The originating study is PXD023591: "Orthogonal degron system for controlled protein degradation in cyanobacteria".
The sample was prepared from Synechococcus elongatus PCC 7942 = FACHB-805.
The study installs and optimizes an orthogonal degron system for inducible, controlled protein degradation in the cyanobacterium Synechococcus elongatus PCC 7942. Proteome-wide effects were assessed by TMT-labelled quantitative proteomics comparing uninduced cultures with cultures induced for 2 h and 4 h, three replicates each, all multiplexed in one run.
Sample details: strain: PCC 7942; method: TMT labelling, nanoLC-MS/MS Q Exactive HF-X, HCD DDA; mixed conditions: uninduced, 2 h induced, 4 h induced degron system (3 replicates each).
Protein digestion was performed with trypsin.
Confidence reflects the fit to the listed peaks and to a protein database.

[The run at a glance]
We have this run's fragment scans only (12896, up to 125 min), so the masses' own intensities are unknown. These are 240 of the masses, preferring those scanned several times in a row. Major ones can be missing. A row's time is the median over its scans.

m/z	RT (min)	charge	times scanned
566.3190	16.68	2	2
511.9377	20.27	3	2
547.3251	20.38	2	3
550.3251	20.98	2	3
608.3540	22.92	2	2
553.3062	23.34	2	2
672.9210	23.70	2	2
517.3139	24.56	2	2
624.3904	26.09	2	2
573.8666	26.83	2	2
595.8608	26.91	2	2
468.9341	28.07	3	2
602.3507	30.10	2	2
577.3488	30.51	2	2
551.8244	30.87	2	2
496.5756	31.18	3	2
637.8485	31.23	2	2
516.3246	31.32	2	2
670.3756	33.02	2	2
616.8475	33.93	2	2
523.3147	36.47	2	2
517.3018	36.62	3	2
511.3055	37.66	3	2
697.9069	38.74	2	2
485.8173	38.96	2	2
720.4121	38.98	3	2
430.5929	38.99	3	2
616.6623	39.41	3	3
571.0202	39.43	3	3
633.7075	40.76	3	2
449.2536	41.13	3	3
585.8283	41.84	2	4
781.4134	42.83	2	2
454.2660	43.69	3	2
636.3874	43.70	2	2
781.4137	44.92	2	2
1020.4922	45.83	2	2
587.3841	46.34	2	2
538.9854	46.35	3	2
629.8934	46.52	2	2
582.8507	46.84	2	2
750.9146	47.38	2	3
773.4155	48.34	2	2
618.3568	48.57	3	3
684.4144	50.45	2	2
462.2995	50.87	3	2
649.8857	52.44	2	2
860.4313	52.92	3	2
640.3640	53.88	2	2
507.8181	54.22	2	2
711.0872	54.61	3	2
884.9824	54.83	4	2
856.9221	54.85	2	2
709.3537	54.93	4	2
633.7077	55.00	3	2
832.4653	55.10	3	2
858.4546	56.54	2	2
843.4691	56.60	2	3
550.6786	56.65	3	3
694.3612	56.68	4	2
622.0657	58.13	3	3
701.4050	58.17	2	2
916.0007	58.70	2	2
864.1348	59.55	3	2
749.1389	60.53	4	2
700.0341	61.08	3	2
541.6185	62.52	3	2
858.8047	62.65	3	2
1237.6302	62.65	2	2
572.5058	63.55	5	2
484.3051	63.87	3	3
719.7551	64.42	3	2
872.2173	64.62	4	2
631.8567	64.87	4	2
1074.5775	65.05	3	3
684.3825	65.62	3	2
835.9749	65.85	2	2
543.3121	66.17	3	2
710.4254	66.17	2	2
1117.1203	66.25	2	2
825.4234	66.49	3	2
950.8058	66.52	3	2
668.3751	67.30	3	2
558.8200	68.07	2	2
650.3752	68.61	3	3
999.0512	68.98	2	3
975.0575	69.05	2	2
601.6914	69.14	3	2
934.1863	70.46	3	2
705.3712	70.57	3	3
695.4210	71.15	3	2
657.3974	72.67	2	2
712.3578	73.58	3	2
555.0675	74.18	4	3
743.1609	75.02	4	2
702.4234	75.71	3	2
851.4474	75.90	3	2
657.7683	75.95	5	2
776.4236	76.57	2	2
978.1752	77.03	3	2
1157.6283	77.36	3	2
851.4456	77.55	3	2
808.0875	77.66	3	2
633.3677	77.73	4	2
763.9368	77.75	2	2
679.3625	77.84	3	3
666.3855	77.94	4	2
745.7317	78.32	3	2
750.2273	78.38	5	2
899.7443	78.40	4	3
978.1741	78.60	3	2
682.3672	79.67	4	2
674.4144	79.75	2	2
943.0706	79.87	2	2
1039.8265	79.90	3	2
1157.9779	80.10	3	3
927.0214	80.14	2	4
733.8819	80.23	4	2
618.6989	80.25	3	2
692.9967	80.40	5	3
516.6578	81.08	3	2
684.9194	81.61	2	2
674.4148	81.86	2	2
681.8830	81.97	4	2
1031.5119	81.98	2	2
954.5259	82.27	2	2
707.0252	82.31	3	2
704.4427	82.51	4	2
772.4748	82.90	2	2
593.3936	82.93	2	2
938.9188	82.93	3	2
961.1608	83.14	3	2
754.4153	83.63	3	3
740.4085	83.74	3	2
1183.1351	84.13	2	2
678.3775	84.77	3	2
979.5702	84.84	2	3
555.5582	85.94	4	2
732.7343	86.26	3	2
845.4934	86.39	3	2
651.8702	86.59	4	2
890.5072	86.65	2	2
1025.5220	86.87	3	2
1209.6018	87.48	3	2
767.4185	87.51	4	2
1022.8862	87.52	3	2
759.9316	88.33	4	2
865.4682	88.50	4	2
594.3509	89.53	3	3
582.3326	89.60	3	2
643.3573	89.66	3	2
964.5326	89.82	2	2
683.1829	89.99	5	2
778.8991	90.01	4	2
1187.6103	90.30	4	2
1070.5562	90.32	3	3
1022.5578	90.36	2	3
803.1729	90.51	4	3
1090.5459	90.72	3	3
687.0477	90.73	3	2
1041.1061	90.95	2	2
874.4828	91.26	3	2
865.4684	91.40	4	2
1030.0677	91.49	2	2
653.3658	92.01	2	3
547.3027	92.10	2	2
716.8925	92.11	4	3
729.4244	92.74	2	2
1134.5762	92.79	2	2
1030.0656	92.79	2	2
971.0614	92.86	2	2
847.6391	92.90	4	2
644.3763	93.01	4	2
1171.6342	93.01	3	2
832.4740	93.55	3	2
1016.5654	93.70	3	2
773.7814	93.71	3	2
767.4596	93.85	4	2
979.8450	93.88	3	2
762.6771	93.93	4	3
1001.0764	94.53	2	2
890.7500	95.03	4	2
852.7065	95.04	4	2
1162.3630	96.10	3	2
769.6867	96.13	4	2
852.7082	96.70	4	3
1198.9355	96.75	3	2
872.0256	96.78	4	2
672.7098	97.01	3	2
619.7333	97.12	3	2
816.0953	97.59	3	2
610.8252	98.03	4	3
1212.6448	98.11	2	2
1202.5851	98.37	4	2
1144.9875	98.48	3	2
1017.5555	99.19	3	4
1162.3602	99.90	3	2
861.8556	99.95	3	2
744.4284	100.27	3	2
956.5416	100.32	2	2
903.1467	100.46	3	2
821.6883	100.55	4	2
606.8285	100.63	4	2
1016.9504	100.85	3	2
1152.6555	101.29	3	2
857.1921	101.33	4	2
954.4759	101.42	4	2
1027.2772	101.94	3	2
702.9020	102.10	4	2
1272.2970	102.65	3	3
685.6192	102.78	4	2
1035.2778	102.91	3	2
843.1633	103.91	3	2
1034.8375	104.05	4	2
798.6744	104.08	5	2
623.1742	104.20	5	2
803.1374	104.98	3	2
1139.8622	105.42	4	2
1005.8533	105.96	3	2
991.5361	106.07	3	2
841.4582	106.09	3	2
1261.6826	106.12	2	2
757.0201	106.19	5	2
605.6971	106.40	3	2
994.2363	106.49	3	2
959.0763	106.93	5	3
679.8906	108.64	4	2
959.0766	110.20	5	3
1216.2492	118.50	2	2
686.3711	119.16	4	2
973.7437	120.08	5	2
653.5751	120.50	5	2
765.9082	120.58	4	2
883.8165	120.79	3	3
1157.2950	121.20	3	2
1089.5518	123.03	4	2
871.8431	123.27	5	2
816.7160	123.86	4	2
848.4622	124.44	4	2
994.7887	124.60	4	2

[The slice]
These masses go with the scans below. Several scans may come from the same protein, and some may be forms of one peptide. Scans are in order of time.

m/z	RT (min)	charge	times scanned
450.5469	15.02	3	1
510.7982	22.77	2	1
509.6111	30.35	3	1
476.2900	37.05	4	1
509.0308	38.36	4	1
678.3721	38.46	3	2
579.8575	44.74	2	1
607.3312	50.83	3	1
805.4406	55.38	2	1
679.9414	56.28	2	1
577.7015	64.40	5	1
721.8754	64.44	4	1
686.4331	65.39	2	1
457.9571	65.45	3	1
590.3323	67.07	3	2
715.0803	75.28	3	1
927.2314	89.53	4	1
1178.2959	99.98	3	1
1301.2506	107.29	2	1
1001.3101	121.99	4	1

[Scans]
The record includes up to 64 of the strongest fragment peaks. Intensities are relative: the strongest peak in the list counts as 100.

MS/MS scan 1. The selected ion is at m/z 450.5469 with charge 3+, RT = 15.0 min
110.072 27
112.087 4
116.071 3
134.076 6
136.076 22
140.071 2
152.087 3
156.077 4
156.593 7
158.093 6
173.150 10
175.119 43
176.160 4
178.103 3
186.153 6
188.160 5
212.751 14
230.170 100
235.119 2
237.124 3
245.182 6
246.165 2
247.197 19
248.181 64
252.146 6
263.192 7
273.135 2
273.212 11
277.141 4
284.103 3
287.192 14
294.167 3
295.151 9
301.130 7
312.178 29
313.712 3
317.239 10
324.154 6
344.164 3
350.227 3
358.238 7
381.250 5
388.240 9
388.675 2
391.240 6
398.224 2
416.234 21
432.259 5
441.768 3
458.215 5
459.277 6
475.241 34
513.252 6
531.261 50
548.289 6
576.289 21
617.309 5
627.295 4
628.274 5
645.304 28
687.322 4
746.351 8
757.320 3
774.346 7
Fragment matches: y1 +R at 175.119, y2 +H at 312.178, y2++ at 156.593, y3 +Y at 475.241, y4 +T at 576.289, b1 +(+229.16)-G at 287.192, b2 +E at 416.234, b3 +D at 531.261, b4 +N at 645.304, b5 +E at 774.346, y1-NH3 at 158.093, y2-H2O at 294.167, y2-NH3 at 295.151, y3-NH3 at 458.215, y5-H2O at 687.322, y5-H2O++ at 344.164, b2-H2O at 398.224, b3-H2O at 513.252, b4-H2O at 627.295, b4-NH3 at 628.274, b5-NH3 at 757.320, a2 at 388.240, a4 at 617.309, a5 at 746.351, int. YH-CO at 273.135, int. YH at 301.130, immonium H at 110.072, immonium R-NH3 at 112.087, immonium Y at 136.076, whole tag at 230.170
Assignment: (+229.16)-GEDNETYHR
Assignment confidence: 99%
Next best: none
From: Adenosylhomocysteinase (ahcY, Q31QL9)

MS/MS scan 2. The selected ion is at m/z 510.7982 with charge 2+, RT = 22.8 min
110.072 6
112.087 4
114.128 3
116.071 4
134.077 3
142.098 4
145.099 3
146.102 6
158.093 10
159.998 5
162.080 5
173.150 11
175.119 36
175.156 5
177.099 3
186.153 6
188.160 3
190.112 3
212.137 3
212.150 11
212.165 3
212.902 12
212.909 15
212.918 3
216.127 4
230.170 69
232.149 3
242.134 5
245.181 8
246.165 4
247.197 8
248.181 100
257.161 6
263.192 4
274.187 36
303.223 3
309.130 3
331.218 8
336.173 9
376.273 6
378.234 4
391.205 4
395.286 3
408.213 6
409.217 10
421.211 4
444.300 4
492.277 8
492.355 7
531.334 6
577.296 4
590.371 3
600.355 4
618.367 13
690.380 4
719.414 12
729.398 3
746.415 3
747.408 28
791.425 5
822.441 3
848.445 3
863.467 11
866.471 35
Fragment matches: y1 +R at 175.119, y2 +V at 274.187, y5 +SSE at 577.296, y6 +L at 690.380, b1 +(+229.16)-T at 331.218, b2 +L at 444.300, b3 +S at 531.334, b4 +S at 618.367, b5 +E at 747.408, y1-NH3 at 158.093, y2-NH3 at 257.161, b4-H2O at 600.355, b5-H2O at 729.398, a1 at 303.223, a4 at 590.371, a5 at 719.414, immonium R-NH3 at 112.087, whole tag at 230.170
Assignment: (+229.16)-TLSSEVR
Assignment confidence: 99%
Next best: none
From: Adenosylhomocysteinase (ahcY, Q31QL9)

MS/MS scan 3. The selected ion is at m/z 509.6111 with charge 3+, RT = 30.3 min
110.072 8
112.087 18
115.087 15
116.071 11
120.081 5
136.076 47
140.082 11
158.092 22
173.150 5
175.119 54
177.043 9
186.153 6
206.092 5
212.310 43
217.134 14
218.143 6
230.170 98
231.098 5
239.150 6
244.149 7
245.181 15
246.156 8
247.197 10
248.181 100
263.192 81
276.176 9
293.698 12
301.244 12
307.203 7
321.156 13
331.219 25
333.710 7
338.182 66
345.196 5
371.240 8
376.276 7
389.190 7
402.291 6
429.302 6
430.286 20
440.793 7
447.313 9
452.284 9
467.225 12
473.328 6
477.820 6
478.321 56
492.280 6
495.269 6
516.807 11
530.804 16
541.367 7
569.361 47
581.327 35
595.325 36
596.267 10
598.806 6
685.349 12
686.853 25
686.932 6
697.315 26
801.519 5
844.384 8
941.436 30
Fragment matches: y1 +R at 175.119, y2 +Y at 338.182, y3 +E at 467.225, y4 +E at 596.267, y5 +T at 697.315, y6 +F at 844.384, y7 +P at 941.436, y9++ +VR at 598.806, b1 +(+229.16)-T at 331.219, b2 +V at 430.286, b3++ +R at 293.698, b7++ at 530.804, b8++ +E at 595.325, y1-NH3 at 158.092, y2-NH3 at 321.156, b3-NH3 at 569.361, b4-NH3++ at 333.710, a2 at 402.291, immonium R-NH3 at 112.087, immonium F at 120.081, immonium Y at 136.076, whole tag at 230.170
Assignment: (+229.16)-TVRPFTEEYR
Assignment confidence: 99%
Next best: none
From: Adenosylhomocysteinase (ahcY, Q31QL9)

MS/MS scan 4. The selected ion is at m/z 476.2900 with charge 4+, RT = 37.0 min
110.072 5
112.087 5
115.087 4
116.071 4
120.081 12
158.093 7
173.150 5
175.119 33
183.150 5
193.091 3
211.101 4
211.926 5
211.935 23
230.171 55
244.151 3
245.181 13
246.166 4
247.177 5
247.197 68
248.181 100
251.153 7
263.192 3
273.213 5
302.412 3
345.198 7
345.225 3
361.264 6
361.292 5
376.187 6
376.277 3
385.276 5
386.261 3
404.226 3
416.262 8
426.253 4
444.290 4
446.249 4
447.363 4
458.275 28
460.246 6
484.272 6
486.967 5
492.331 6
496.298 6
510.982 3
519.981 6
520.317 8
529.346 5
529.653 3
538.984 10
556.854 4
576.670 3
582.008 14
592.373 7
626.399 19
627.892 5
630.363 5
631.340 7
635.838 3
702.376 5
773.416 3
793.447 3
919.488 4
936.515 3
Fragment matches: y1 +R at 175.119, y3 +GI at 345.225, y4 +A at 416.262, y5 +L at 529.346, y6 +P at 626.399, y7++ +K(+229.16) at 492.331, y8++ +E at 556.854, y9++ +A at 592.373, y10++ +A at 627.892, b1 +(+229.16)-D at 345.198, b2++ +R at 251.153, b6 at 919.488, b6++ at 460.246, b7+++ +K(+229.16) at 426.253, b9+++ +PL at 496.298, b10+++ +A at 519.981, b11+++ +G at 538.984, y1-NH3 at 158.093, b2-NH3 at 484.272, b3-H2O at 630.363, b3-NH3 at 631.340, b4-NH3 at 702.376, b5-NH3 at 773.416, int. RFAA at 446.249, immonium R-NH3 at 112.087, immonium F at 120.081, whole tag at 230.171, b10+++ iso1 at 520.317
Assignment: (+229.16)-DRFAAEK(+229.16)PLAGIR
Assignment confidence: 99%
Next best: none
From: Adenosylhomocysteinase (ahcY, Q31QL9)

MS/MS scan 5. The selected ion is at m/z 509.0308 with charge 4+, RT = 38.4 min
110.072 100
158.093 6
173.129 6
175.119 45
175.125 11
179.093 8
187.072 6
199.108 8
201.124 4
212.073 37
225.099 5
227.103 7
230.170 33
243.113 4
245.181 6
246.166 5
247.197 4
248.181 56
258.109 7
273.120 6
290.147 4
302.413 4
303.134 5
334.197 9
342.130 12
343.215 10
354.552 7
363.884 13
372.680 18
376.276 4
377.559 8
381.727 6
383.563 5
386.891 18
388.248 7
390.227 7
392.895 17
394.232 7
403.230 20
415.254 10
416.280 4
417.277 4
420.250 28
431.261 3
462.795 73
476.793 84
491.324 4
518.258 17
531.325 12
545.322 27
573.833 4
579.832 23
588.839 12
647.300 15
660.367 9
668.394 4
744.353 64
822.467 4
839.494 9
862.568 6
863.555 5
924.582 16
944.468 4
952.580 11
Fragment matches: y1 +R at 175.119, y2 +D at 290.147, y3 +L at 403.230, y4 +D at 518.258, y5 +E at 647.300, y6 +P at 744.353, y6++ at 372.680, y8 +SI at 944.468, b4++ at 343.215, b6 +PG at 839.494, b6++ at 420.250, b7 +I at 952.580, b7++ at 476.793, b8++ +H at 545.322, b8+++ at 363.884, b9++ +S at 588.839, b9+++ at 392.895, y1-NH3 at 158.093, y2-NH3 at 273.120, b4-NH3 at 668.394, b6-NH3 at 822.467, b9-H2O++ at 579.832, a7 at 924.582, int. SI-CO at 173.129, int. EP-CO at 199.108, int. SI at 201.124, int. HS at 225.099, int. EP at 227.103, int. PED at 342.130, immonium H at 110.072, whole tag at 230.170
Assignment: (+229.16)-GRLEPGIHSIPEDLDR
Assignment confidence: 99%
Next best: none
From: Adenosylhomocysteinase (ahcY, Q31QL9)

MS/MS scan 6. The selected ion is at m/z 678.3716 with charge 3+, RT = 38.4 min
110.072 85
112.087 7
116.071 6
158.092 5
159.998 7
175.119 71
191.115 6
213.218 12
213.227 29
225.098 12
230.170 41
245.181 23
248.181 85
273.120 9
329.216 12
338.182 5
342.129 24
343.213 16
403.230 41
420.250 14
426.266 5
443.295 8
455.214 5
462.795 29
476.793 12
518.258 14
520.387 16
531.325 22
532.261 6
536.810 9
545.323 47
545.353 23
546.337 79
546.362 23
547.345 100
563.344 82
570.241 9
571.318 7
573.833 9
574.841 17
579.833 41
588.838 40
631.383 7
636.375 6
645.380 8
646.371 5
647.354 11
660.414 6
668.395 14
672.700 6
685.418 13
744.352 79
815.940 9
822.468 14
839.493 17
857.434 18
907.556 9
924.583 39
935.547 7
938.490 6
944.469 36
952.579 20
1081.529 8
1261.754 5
The same neutral mass as scan 5, at another charge and at about the same time. Shared peaks include that scan's b7++, b8++, b9++, y1, y3, y4, y6 and y8.
Fragment matches: y1 +R at 175.119, y3 +LD at 403.230, y4 +D at 518.258, y6 +PE at 744.352, y7 +I at 857.434, y8 +S at 944.469, y9 +H at 1081.529, b2 +(+229.16)-GR at 443.295, b4 +LE at 685.418, b4++ at 343.213, b6 +PG at 839.493, b6++ at 420.250, b7 +I at 952.579, b7++ at 476.793, b8++ +H at 545.323, b9++ +S at 588.838, b10++ +I at 645.380, b13++ +PED at 815.940, y1-NH3 at 158.092, y2-NH3 at 273.120, y9-H2O++ at 532.261, b2-NH3 at 426.266, b4-NH3 at 668.395, b6-NH3 at 822.468, b7-NH3 at 935.547, b8-NH3++ at 536.810, b9-H2O++ at 579.833, b10-H2O++ at 636.375, a7 at 924.583, prec-NH3+++ at 672.700, int. HS at 225.098, int. IHS at 338.182, int. PED at 342.129, int. IPED at 455.214, int. PEDLD at 570.241, immonium H at 110.072, immonium R-NH3 at 112.087, whole tag at 230.170
Assignment: (+229.16)-GRLEPGIHSIPEDLDR
Assignment confidence: 99%
Next best: none
From: Adenosylhomocysteinase (ahcY, Q31QL9)

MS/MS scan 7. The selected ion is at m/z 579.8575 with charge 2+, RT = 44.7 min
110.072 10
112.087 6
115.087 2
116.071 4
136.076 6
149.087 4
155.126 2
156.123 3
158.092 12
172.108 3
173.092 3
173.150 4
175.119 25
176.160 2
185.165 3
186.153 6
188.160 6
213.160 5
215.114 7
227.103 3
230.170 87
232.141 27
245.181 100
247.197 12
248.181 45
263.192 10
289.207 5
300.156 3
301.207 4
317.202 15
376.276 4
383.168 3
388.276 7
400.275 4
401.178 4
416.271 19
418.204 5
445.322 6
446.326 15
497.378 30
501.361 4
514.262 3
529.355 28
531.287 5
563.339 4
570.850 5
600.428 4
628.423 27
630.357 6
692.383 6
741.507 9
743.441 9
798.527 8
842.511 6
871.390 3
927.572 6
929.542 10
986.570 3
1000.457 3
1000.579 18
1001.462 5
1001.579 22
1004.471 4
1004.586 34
Fragment matches: y1 +R at 175.119, y2 +G at 232.141, y4 +GE at 418.204, y5 +L at 531.287, y6 +V at 630.357, y7 +I at 743.441, y8 +V at 842.511, b1 +(+229.16)-S at 317.202, b2 +V at 416.271, b3 +I at 529.355, b4 +V at 628.423, b5 +L at 741.507, b6 +G at 798.527, b7 +E at 927.572, y1-NH3 at 158.092, y2-NH3 at 215.114, y4-NH3 at 401.178, y5-NH3 at 514.262, a1 at 289.207, a2 at 388.276, a3 at 501.361, a4 at 600.428, prec-H2O++ at 570.850, int. LGE at 300.156, immonium R-NH3 at 112.087, whole tag at 230.170
Assignment: (+229.16)-SVIVLGEGR
Assignment confidence: 99%
Next best: none
From: Adenosylhomocysteinase (ahcY, Q31QL9)

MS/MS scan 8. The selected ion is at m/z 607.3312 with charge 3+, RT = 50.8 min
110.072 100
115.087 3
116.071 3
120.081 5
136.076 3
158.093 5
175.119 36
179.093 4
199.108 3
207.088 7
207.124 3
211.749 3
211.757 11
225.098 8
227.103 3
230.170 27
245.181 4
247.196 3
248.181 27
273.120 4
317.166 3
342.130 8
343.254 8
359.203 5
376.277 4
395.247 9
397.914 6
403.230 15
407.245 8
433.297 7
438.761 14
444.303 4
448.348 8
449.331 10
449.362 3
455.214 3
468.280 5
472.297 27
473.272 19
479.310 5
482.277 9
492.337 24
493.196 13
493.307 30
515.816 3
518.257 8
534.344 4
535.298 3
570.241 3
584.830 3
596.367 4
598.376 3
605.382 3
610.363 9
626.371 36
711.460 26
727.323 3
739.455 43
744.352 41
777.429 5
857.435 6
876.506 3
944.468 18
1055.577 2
Compared with scan 6, the neutral mass is about 213.12 Da lighter. Recurring here: that scan's y1, y3, y4, y6, y7 and y8. Moved by the same mass, divided by the ion's charge: that scan's b4 to 472.297 (b2 here), b6 to 626.371 (b4 here), b7 to 739.455 (b5 here), b8++ to 438.761 (b6++ here), b9++ to 482.277 (b7++ here).
Fragment matches: y1 +R at 175.119, y3 +LD at 403.230, y4 +D at 518.257, y6 +PE at 744.352, y7 +I at 857.435, y8 +S at 944.468, b1 +(+229.16)-L at 343.254, b2 +E at 472.297, b4 +PG at 626.371, b5 +I at 739.455, b6 +H at 876.506, b6++ at 438.761, b7++ +S at 482.277, y1-NH3 at 158.093, y2-NH3 at 273.120, y6-NH3 at 727.323, b7-H2O++ at 473.272, a2 at 444.303, a4 at 598.376, a5 at 711.460, int. EP-CO at 199.108, int. HS-H2O at 207.088, int. HS at 225.098, int. EP at 227.103, int. PED at 342.130, int. IPED at 455.214, int. PEDLD at 570.241, immonium H at 110.072, whole tag at 230.170
Assignment: (+229.16)-LEPGIHSIPEDLDR
Assignment confidence: 99%
Next best: none
From: Adenosylhomocysteinase (ahcY, Q31QL9)

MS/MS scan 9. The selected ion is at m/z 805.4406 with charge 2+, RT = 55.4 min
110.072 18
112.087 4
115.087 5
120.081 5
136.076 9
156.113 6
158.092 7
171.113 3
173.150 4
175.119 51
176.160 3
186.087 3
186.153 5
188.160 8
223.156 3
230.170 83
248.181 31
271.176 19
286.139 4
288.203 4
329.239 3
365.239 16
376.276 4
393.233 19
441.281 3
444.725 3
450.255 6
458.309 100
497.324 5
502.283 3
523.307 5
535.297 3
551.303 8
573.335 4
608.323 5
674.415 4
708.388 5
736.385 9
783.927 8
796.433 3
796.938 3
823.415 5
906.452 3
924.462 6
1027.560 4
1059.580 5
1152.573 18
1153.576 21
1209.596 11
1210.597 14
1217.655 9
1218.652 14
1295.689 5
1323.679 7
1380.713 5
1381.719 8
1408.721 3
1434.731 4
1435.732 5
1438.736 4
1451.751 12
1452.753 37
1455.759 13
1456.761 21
Fragment matches: y1 +R at 175.119, y2 +I at 288.203, y4 +GI at 458.309, y5 +D at 573.335, y10 at 1059.580, y12 +GT at 1217.655, b1 +(+229.16)-Y at 393.233, b2 +G at 450.255, b3 +T at 551.303, b4 +G at 608.323, b5 +Q at 736.385, b6 +S at 823.415, b7 +T at 924.462, b9 +LD at 1152.573, b10 +G at 1209.596, y1-NH3 at 158.092, y2-NH3 at 271.176, y4-NH3 at 441.281, b7-H2O at 906.452, a1 at 365.239, a3 at 523.307, a5 at 708.388, prec-H2O++ at 796.433, int. GI at 171.113, int. GQ at 186.087, int. LDG at 286.139, immonium R-NH3 at 112.087, immonium Y at 136.076, whole tag at 230.170, prec-H2O++ iso1 at 796.938, b9 iso1 at 1153.576, b10 iso1 at 1210.597
Assignment: (+229.16)-YGTGQSTLDGIIR
Assignment confidence: 99%
Next best: none
From: Adenosylhomocysteinase (ahcY, Q31QL9)

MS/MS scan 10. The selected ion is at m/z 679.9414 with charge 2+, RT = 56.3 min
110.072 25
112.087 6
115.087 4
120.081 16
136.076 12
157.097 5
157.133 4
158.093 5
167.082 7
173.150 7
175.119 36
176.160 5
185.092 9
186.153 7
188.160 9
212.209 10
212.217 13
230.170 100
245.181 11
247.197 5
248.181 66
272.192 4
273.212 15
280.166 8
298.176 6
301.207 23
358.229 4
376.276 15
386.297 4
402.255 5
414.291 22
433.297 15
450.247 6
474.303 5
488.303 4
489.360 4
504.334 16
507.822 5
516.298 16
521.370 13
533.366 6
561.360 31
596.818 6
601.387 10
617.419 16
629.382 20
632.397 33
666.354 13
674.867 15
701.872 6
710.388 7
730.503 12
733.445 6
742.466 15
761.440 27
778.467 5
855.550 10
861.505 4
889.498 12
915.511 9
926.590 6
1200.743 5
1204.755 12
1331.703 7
Fragment matches: y1 +K(+229.16) at 376.276, y2 +G at 433.297, y3 +A at 504.334, y4 +L at 617.419, y5 +L at 730.503, b1 +(+229.16)-A at 301.207, b2 +T at 402.255, b3 +N at 516.298, b4 +I at 629.382, b5 +L at 742.466, b6 +L at 855.550, b7 +A at 926.590, a1 at 273.212, a3 at 488.303, a4 at 601.387, whole tag at 230.170
Assignment: (+229.16)-ATNILLAGK(+229.16)
Assignment confidence: 99%
Next best: none
From: Adenosylhomocysteinase (ahcY, Q31QL9)

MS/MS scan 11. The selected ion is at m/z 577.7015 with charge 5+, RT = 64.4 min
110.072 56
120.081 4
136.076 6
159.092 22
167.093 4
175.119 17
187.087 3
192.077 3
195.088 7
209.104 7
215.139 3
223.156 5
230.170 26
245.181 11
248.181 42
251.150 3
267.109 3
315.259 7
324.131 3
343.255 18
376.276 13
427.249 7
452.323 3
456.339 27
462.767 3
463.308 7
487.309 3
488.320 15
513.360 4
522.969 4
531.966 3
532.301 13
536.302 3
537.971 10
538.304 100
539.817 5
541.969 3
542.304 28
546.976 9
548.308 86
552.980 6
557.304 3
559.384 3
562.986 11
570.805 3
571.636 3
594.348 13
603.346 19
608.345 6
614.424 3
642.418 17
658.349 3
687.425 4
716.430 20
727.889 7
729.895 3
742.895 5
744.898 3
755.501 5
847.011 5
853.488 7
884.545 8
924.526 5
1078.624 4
Fragment matches: y1 +R at 175.119, y4 +TLV at 488.320, y5 +D at 603.346, y6 +I at 716.430, y7 +H at 853.488, y7++ at 427.249, y8 +A at 924.526, y8++ at 462.767, y10++ +TD at 570.805, b1 +(+229.16)-L at 343.255, b2 +L at 456.339, b3 +W at 642.418, b4 +L at 755.501, b5 +E at 884.545, b7 +HG at 1078.624, b7++ at 539.817, b8++ +H at 608.345, a1 at 315.259, a3 at 614.424, int. EHG at 324.131, immonium H at 110.072, immonium W at 159.092, whole tag at 230.170
Assignment: (+229.16)-LLWLEHGHLEGDDTDAHIDTLVR
Assignment confidence: 99%
Next best: none
From: Agmatine deiminase (Synpcc7942_2402, Q31KI7)

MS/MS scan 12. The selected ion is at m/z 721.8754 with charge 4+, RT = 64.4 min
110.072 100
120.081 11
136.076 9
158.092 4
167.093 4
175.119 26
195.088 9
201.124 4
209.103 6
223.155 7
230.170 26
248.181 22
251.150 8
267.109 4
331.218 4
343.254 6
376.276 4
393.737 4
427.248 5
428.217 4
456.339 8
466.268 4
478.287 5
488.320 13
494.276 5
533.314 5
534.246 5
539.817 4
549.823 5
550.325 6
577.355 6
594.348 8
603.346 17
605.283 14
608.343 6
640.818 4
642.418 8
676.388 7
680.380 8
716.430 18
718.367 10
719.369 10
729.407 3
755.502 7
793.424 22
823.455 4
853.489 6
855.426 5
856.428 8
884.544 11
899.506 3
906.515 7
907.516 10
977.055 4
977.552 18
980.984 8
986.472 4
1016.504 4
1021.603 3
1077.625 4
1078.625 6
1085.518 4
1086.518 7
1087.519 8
Same neutral mass as scan 11, at another charge and at about the same time. Shared peaks include scan 11's b7++, b8++, y1, y4, y5, y6, y7 and y7++.
Fragment matches: y1 +R at 175.119, y4 +TLV at 488.320, y5 +D at 603.346, y6 +I at 716.430, y7 +H at 853.489, y7++ at 427.248, b1 +(+229.16)-L at 343.254, b2 +L at 456.339, b3 +W at 642.418, b4 +L at 755.502, b5 +E at 884.544, b6 +H at 1021.603, b7 +G at 1078.625, b7++ at 539.817, b8++ +H at 608.343, b10++ +LE at 729.407, b15++ at 980.984, b16++ +A at 1016.504, y1-NH3 at 158.092, y8-H2O at 906.515, int. HG-CO at 167.093, int. HG at 195.088, int. AH at 209.103, int. HL-CO at 223.155, int. HL at 251.150, int. EH at 267.109, immonium H at 110.072, whole tag at 230.170
Assignment: (+229.16)-LLWLEHGHLEGDDTDAHIDTLVR
Assignment confidence: 99%
Next best: none
From: Agmatine deiminase (Synpcc7942_2402, Q31KI7)

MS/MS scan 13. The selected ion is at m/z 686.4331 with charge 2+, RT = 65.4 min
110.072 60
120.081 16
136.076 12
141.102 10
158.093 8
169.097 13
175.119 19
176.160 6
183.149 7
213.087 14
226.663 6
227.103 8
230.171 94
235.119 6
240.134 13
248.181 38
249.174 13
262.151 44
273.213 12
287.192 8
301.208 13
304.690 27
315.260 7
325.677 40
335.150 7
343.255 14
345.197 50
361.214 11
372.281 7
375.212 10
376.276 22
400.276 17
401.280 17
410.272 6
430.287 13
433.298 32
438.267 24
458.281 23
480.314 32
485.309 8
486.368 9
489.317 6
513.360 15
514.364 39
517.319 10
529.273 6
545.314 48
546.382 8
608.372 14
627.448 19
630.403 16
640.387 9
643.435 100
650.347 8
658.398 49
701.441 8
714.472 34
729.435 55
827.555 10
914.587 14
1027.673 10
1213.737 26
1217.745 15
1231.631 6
Fragment matches: y1 +K(+229.16) at 376.276, y2 +G at 433.298, y3 +L at 546.382, y4 +P at 643.435, y5 +A at 714.472, y6 +L at 827.555, y7 +S at 914.587, y8 +L at 1027.673, b1 +(+229.16)-D at 345.197, b2 +L at 458.281, b3 +S at 545.314, b4 +L at 658.398, b5 +A at 729.435, b4-H2O at 640.387, a2 at 430.287, a3 at 517.319, a4 at 630.403, a5 at 701.441, whole tag at 230.171
Assignment: (+229.16)-DLSLAPLGK(+229.16)
Assignment confidence: 99%
Next best: none
From: Adenosylhomocysteinase (ahcY, Q31QL9)

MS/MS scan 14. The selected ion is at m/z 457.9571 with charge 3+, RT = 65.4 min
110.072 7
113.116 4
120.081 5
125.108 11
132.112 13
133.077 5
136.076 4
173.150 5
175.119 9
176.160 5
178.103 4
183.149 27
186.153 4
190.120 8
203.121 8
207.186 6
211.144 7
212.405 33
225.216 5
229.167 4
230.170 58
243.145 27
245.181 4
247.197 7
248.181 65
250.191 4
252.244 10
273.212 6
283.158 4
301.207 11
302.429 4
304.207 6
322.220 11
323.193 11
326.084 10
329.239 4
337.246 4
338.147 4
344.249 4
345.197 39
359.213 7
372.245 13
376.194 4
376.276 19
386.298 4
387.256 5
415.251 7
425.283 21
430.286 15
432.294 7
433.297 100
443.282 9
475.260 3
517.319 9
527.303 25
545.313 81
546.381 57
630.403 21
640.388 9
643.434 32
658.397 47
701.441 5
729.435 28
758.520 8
Same neutral mass as scan 13, at another charge and at about the same time. Shared peaks include scan 13's b1, b3, b4, b5, y1, y2, y3 and y4.
Fragment matches: y1 +K(+229.16) at 376.276, y2 +G at 433.297, y3 +L at 546.381, y4 +P at 643.434, y4++ at 322.220, b1 +(+229.16)-D at 345.197, b3 +LS at 545.313, b4 +L at 658.397, b5 +A at 729.435, b3-H2O at 527.303, b4-H2O at 640.388, a2 at 430.286, a3 at 517.319, a4 at 630.403, a5 at 701.441, int. PL-CO at 183.149, int. PL at 211.144, whole tag at 230.170
Assignment: (+229.16)-DLSLAPLGK(+229.16)
Assignment confidence: 99%
Next best: none
From: Adenosylhomocysteinase (ahcY, Q31QL9)

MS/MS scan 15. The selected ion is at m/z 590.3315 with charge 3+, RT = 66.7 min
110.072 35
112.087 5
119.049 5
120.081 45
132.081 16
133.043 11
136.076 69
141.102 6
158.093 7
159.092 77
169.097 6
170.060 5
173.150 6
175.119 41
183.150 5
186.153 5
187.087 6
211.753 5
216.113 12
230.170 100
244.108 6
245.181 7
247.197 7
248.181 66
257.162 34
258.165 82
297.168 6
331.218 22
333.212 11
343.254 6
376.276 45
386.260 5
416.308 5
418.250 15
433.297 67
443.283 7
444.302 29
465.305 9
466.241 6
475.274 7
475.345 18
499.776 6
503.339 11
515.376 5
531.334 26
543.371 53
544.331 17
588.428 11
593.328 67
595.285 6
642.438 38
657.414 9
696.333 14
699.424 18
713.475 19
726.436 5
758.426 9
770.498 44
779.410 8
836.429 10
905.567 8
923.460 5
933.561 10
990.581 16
Fragment matches: y1 +K(+229.16) at 376.276, y2 +G at 433.297, y3 +C(+57.02) at 593.328, y3++ at 297.168, y4 +W at 779.410, y5 +G at 836.429, b1 +(+229.16)-T at 331.218, b2 +I at 444.302, b3 +V at 543.371, b4 +V at 642.438, b5 +A at 713.475, b6 +G at 770.498, b7 +Y at 933.561, b8 +G at 990.581, a2 at 416.308, a3 at 515.376, a7 at 905.567, int. GW-CO at 216.113, int. GW at 244.108, immonium C(cam) at 133.043, immonium Y at 136.076, immonium W at 159.092, whole tag at 230.170
Assignment: (+229.16)-TIVVAGYGWC(+57.02)GK(+229.16)
Assignment confidence: 99%
Next best: none
From: Adenosylhomocysteinase (ahcY, Q31QL9)

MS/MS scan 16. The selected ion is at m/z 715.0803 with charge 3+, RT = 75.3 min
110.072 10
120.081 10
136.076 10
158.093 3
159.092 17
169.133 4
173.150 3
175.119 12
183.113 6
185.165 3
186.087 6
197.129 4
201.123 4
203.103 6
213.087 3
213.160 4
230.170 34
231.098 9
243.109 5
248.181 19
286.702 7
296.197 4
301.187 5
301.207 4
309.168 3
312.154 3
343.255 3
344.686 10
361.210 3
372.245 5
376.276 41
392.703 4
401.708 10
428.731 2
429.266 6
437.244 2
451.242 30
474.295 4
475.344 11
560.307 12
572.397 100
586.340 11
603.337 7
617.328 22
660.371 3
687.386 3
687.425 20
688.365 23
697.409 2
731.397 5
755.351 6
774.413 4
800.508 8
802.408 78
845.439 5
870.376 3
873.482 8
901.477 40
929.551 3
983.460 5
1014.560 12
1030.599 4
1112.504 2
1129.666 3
Fragment matches: y1 +K(+229.16) at 376.276, y2 +V at 475.344, y3 +P at 572.397, y3++ at 286.702, y4 +D at 687.425, y5 +I at 800.508, y6 +E at 929.551, y7 +T at 1030.599, y8 +V at 1129.666, b1 +(+229.16)-A at 301.207, b2 +A at 372.245, b3 +G at 429.266, b4 +M at 560.307, b5 +G at 617.328, b6 +A at 688.365, b7 +N at 802.408, b8 +V at 901.477, b9 +I at 1014.560, a6 at 660.371, a7 at 774.413, a8 at 873.482, int. AN-CO at 158.093, int. PV-CO at 169.133, int. VT-H2O at 183.113, int. VI-CO at 185.165, int. AN at 186.087, int. PV at 197.129, int. VT at 201.123, int. TE-CO at 203.103, int. DP at 213.087, int. VI at 213.160, int. TE at 231.098, int. GAN at 243.109, int. DPV at 312.154, whole tag at 230.170
Assignment: (+229.16)-AAGMGANVIVTEIDPVK(+229.16)
Assignment confidence: 99%
Next best: none
From: Adenosylhomocysteinase (ahcY, Q31QL9)

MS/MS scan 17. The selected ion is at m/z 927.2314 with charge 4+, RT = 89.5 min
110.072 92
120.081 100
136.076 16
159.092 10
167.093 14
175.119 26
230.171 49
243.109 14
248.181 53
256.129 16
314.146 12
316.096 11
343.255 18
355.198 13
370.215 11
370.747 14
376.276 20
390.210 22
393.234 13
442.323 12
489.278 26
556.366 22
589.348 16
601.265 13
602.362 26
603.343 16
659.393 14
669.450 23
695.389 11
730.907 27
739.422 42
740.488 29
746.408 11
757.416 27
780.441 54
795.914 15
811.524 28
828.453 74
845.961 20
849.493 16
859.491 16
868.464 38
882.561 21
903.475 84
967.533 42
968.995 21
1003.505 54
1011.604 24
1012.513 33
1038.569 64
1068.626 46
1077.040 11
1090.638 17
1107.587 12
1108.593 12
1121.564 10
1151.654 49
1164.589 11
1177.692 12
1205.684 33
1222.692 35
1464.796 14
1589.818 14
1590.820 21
Fragment matches: y1 +R at 175.119, y3 +TN at 390.210, y4 +V at 489.278, y5 +L at 602.362, y6 +H at 739.422, y6++ at 370.215, y7 +E at 868.464, y8 +V at 967.533, y9 +A at 1038.569, y10 +L at 1151.654, y11 +A at 1222.692, y13 +NQ at 1464.796, b1 +(+229.16)-L at 343.255, b2 +V at 442.323, b3 +N at 556.366, b4 +L at 669.450, b5 +A at 740.488, b6 +A at 811.524, b7 +A at 882.561, b8 +E at 1011.604, b9 +G at 1068.626, b10 +H at 1205.684, b10++ at 603.343, b12++ +PS at 695.389, b13++ +A at 730.907, b14++ +V at 780.441, b15++ +M at 845.961, b16++ +D at 903.475, b17++ +M at 968.995, b18++ +S at 1012.513, b20++ +FA at 1121.564, b18-H2O++ at 1003.505, b19-H2O++ at 1077.040, a10 at 1177.692, int. NQ at 243.109, int. PSA at 256.129, int. ANQ at 314.146, int. PSAV at 355.198, int. PSAVMD at 601.265, immonium H at 110.072, immonium F at 120.081, whole tag at 230.171
Assignment: (+229.16)-LVNLAAAEGHPSAVMDMSFANQALAVEHLVTNR
Assignment confidence: 99%
Next best: none
From: Adenosylhomocysteinase (ahcY, Q31QL9)
Apparently also in the isolation window: (+229.16)-MLSGQLPTGWADALPSYTPADK(+229.16), 3+, precursor 926.49. Ions: y1 at 376.276, y4 at 659.393, b5 at 746.408, b6 at 859.491, y8 at 1107.587

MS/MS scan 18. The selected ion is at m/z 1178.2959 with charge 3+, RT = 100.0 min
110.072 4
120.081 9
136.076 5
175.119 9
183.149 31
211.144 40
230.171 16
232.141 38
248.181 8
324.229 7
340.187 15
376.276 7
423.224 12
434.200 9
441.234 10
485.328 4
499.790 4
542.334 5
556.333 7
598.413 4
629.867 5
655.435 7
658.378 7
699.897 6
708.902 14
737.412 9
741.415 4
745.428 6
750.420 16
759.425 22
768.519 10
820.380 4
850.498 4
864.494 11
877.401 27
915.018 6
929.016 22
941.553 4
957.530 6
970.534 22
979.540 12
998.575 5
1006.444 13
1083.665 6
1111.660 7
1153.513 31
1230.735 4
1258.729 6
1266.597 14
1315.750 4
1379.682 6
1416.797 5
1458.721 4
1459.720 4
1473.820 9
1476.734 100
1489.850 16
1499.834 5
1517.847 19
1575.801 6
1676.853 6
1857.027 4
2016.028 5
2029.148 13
Fragment matches: y1 +R at 175.119, y2 +G at 232.141, y4 +SD at 434.200, y8 at 820.380, y9 +G at 877.401, y10 +E at 1006.444, y11 +F at 1153.513, y12 +I at 1266.597, y13 +L at 1379.682, y14 +P at 1476.734, y15 +V at 1575.801, y16 +T at 1676.853, y19 +PLE at 2016.028, b5 at 941.553, b6 +G at 998.575, b6++ at 499.790, b7 +I at 1111.660, b7++ at 556.333, b8 +F at 1258.729, b8++ at 629.867, b9 +G at 1315.750, b9++ at 658.378, b10 +T at 1416.797, b10++ at 708.902, b11 +T at 1517.847, b11++ at 759.425, b13++ +PL at 864.494, b14 +E at 1857.027, b14++ at 929.016, b15++ +T at 979.540, y14-H2O at 1458.721, y14-NH3 at 1459.720, b10-H2O++ at 699.897, b11-H2O at 1499.834, b11-H2O++ at 750.420, b15-H2O++ at 970.534, a7 at 1083.665, a8 at 1230.735, a11 at 1489.850, int. PL-CO at 183.149, int. PL at 211.144, int. PLI at 324.229, int. PLE at 340.187, int. TPLE at 441.234, immonium F at 120.081, whole tag at 230.171
Assignment: (+229.16)-RLWQQGIFGTTPLETVPLIFEGGSIESDGR
Assignment confidence: 99%
Next best: none
From: Agmatine deiminase (Synpcc7942_2402, Q31KI7)

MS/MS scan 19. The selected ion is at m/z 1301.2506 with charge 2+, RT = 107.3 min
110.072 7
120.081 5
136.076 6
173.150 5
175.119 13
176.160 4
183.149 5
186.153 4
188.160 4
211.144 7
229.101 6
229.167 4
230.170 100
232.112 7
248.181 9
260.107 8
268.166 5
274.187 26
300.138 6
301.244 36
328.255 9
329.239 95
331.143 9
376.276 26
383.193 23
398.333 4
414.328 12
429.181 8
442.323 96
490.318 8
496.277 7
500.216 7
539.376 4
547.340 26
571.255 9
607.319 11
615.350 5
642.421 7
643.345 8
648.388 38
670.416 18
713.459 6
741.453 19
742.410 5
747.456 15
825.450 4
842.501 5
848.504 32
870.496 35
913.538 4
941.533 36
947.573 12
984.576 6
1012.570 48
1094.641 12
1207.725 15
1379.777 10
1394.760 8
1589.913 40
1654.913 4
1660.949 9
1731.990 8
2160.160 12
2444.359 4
Fragment matches: y1 +K(+229.16) at 376.276, y2 +N at 490.318, y3 +G at 547.340, y4 +T at 648.388, y5 +V at 747.456, y6 +T at 848.504, y7 +V at 947.573, y8 +F at 1094.641, y9 +L at 1207.725, y11 +GD at 1379.777, y13 +PL at 1589.913, y14 +A at 1660.949, y15 +A at 1731.990, y19 at 2160.160, b1 +(+229.16)-V at 329.239, b2 +L at 442.323, b3 +P at 539.376, b4 +M at 670.416, b5 +A at 741.453, b6 +E at 870.496, b7 +A at 941.533, b8 +A at 1012.570, b12 at 1394.760, b14 +LF at 1654.913, a1 at 301.244, a2 at 414.328, a4 at 642.421, a5 at 713.459, a6 at 842.501, a7 at 913.538, a8 at 984.576, int. LP-CO at 183.149, int. LP at 211.144, int. PM at 229.101, int. PLG at 268.166, int. PMA at 300.138, int. PLGD at 383.193, int. PMAE at 429.181, int. PLGDL at 496.277, int. PMAEA at 500.216, int. PMAEAA at 571.255, int. PLGDLF at 643.345, immonium F at 120.081, whole tag at 230.170
Assignment: (+229.16)-VLPMAEAAPLGDLFVTVTGNK(+229.16)
Assignment confidence: 99%
Next best: none
From: Adenosylhomocysteinase (ahcY, Q31QL9)

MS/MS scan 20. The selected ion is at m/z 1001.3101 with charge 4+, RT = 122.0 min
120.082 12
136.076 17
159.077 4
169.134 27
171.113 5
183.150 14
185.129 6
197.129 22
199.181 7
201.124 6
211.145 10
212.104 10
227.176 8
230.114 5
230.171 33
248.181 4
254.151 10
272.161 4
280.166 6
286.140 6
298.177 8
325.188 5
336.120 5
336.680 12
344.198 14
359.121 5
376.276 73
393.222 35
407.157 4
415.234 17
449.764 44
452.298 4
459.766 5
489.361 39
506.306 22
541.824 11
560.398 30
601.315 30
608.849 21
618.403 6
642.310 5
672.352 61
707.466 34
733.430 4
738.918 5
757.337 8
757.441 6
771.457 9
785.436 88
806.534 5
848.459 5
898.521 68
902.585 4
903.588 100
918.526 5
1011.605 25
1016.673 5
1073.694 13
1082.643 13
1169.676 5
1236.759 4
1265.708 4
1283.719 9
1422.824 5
Fragment matches: y1 +K(+229.16) at 376.276, y2 +I at 489.361, y3 +A at 560.398, y4 +F at 707.466, y5 +V at 806.534, y6 +P at 903.588, y6++ at 452.298, y7 +I at 1016.673, y8 +G at 1073.694, y9 +Y at 1236.759, y11 +AD at 1422.824, b5 at 601.315, b6 +A at 672.352, b7 +I at 785.436, b8 +L at 898.521, b9 +I at 1011.605, b10 +A at 1082.643, b11 +S at 1169.676, b12 +N at 1283.719, b12-H2O at 1265.708, a7 at 757.441, int. AS at 159.077, int. PV-CO at 169.134, int. VA at 171.113, int. PL-CO at 183.150, int. AI at 185.129, int. PV at 197.129, int. IL-CO at 199.181, int. LS at 201.124, int. PL at 211.145, int. NP at 212.104, int. IL at 227.176, int. TQ at 230.114, int. IAS-H2O at 254.151, int. IAS at 272.161, int. PLS-H2O at 280.166, int. DVA at 286.140, int. PLS at 298.177, int. NPL at 325.188, int. DYG at 336.120, int. PVF at 344.198, int. QDD at 359.121, int. ADYG at 407.157, int. PVFA at 415.234, int. PLSTQD at 642.310, immonium F at 120.082, immonium Y at 136.076, whole tag at 230.171
Assignment: (+229.16)-AGGADAILIASNPLSTQDDVAASLVADYGIPVFAIK(+229.16)
Assignment confidence: 90%
Next best: none
From: Adenosylhomocysteinase (ahcY, Q31QL9)

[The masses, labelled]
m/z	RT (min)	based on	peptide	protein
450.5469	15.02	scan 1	(+229.16)-GEDNETYHR	ahcY
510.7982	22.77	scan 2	(+229.16)-TLSSEVR	ahcY
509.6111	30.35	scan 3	(+229.16)-TVRPFTEEYR	ahcY
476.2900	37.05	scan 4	(+229.16)-DRFAAEK(+229.16)PLAGIR	ahcY
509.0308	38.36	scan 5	(+229.16)-GRLEPGIHSIPEDLDR	ahcY
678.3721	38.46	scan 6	(+229.16)-GRLEPGIHSIPEDLDR	ahcY
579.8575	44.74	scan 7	(+229.16)-SVIVLGEGR	ahcY
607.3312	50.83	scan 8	(+229.16)-LEPGIHSIPEDLDR	ahcY
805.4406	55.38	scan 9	(+229.16)-YGTGQSTLDGIIR	ahcY
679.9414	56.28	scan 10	(+229.16)-ATNILLAGK(+229.16)	ahcY
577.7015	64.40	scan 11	(+229.16)-LLWLEHGHLEGDDTDAHIDTLVR	Agmatine deiminase (Q31KI7)
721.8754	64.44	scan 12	(+229.16)-LLWLEHGHLEGDDTDAHIDTLVR	Agmatine deiminase (Q31KI7)
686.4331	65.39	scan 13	(+229.16)-DLSLAPLGK(+229.16)	ahcY
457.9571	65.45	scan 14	(+229.16)-DLSLAPLGK(+229.16)	ahcY
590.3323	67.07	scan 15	(+229.16)-TIVVAGYGWC(+57.02)GK(+229.16)	ahcY
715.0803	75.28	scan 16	(+229.16)-AAGMGANVIVTEIDPVK(+229.16)	ahcY
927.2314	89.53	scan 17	(+229.16)-LVNLAAAEGHPSAVMDMSFANQALAVEHLVTNR	ahcY
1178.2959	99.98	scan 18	(+229.16)-RLWQQGIFGTTPLETVPLIFEGGSIESDGR	Agmatine deiminase (Q31KI7)
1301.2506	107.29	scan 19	(+229.16)-VLPMAEAAPLGDLFVTVTGNK(+229.16)	ahcY
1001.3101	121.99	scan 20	(+229.16)-AGGADAILIASNPLSTQDDVAASLVADYGIPVFAIK(+229.16)	ahcY

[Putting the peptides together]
- Scans 1, 2, 3, 4, 5, 6, 7, 8, 9, 10, 13, 14, 15, 16, 17, 19 and 20: 15 peptides of Adenosylhomocysteinase (ahcY, Q31QL9). These scans cover residues 15-23, 41-53, 73-117, 195-228, 234-250, 261-281, 315-331 and 337-394 of its 426 residues.
- Scans 11, 12 and 18: 2 peptides of Agmatine deiminase (Synpcc7942_2402, Q31KI7). These scans cover residues 159-188 and 225-247 of its 376 residues.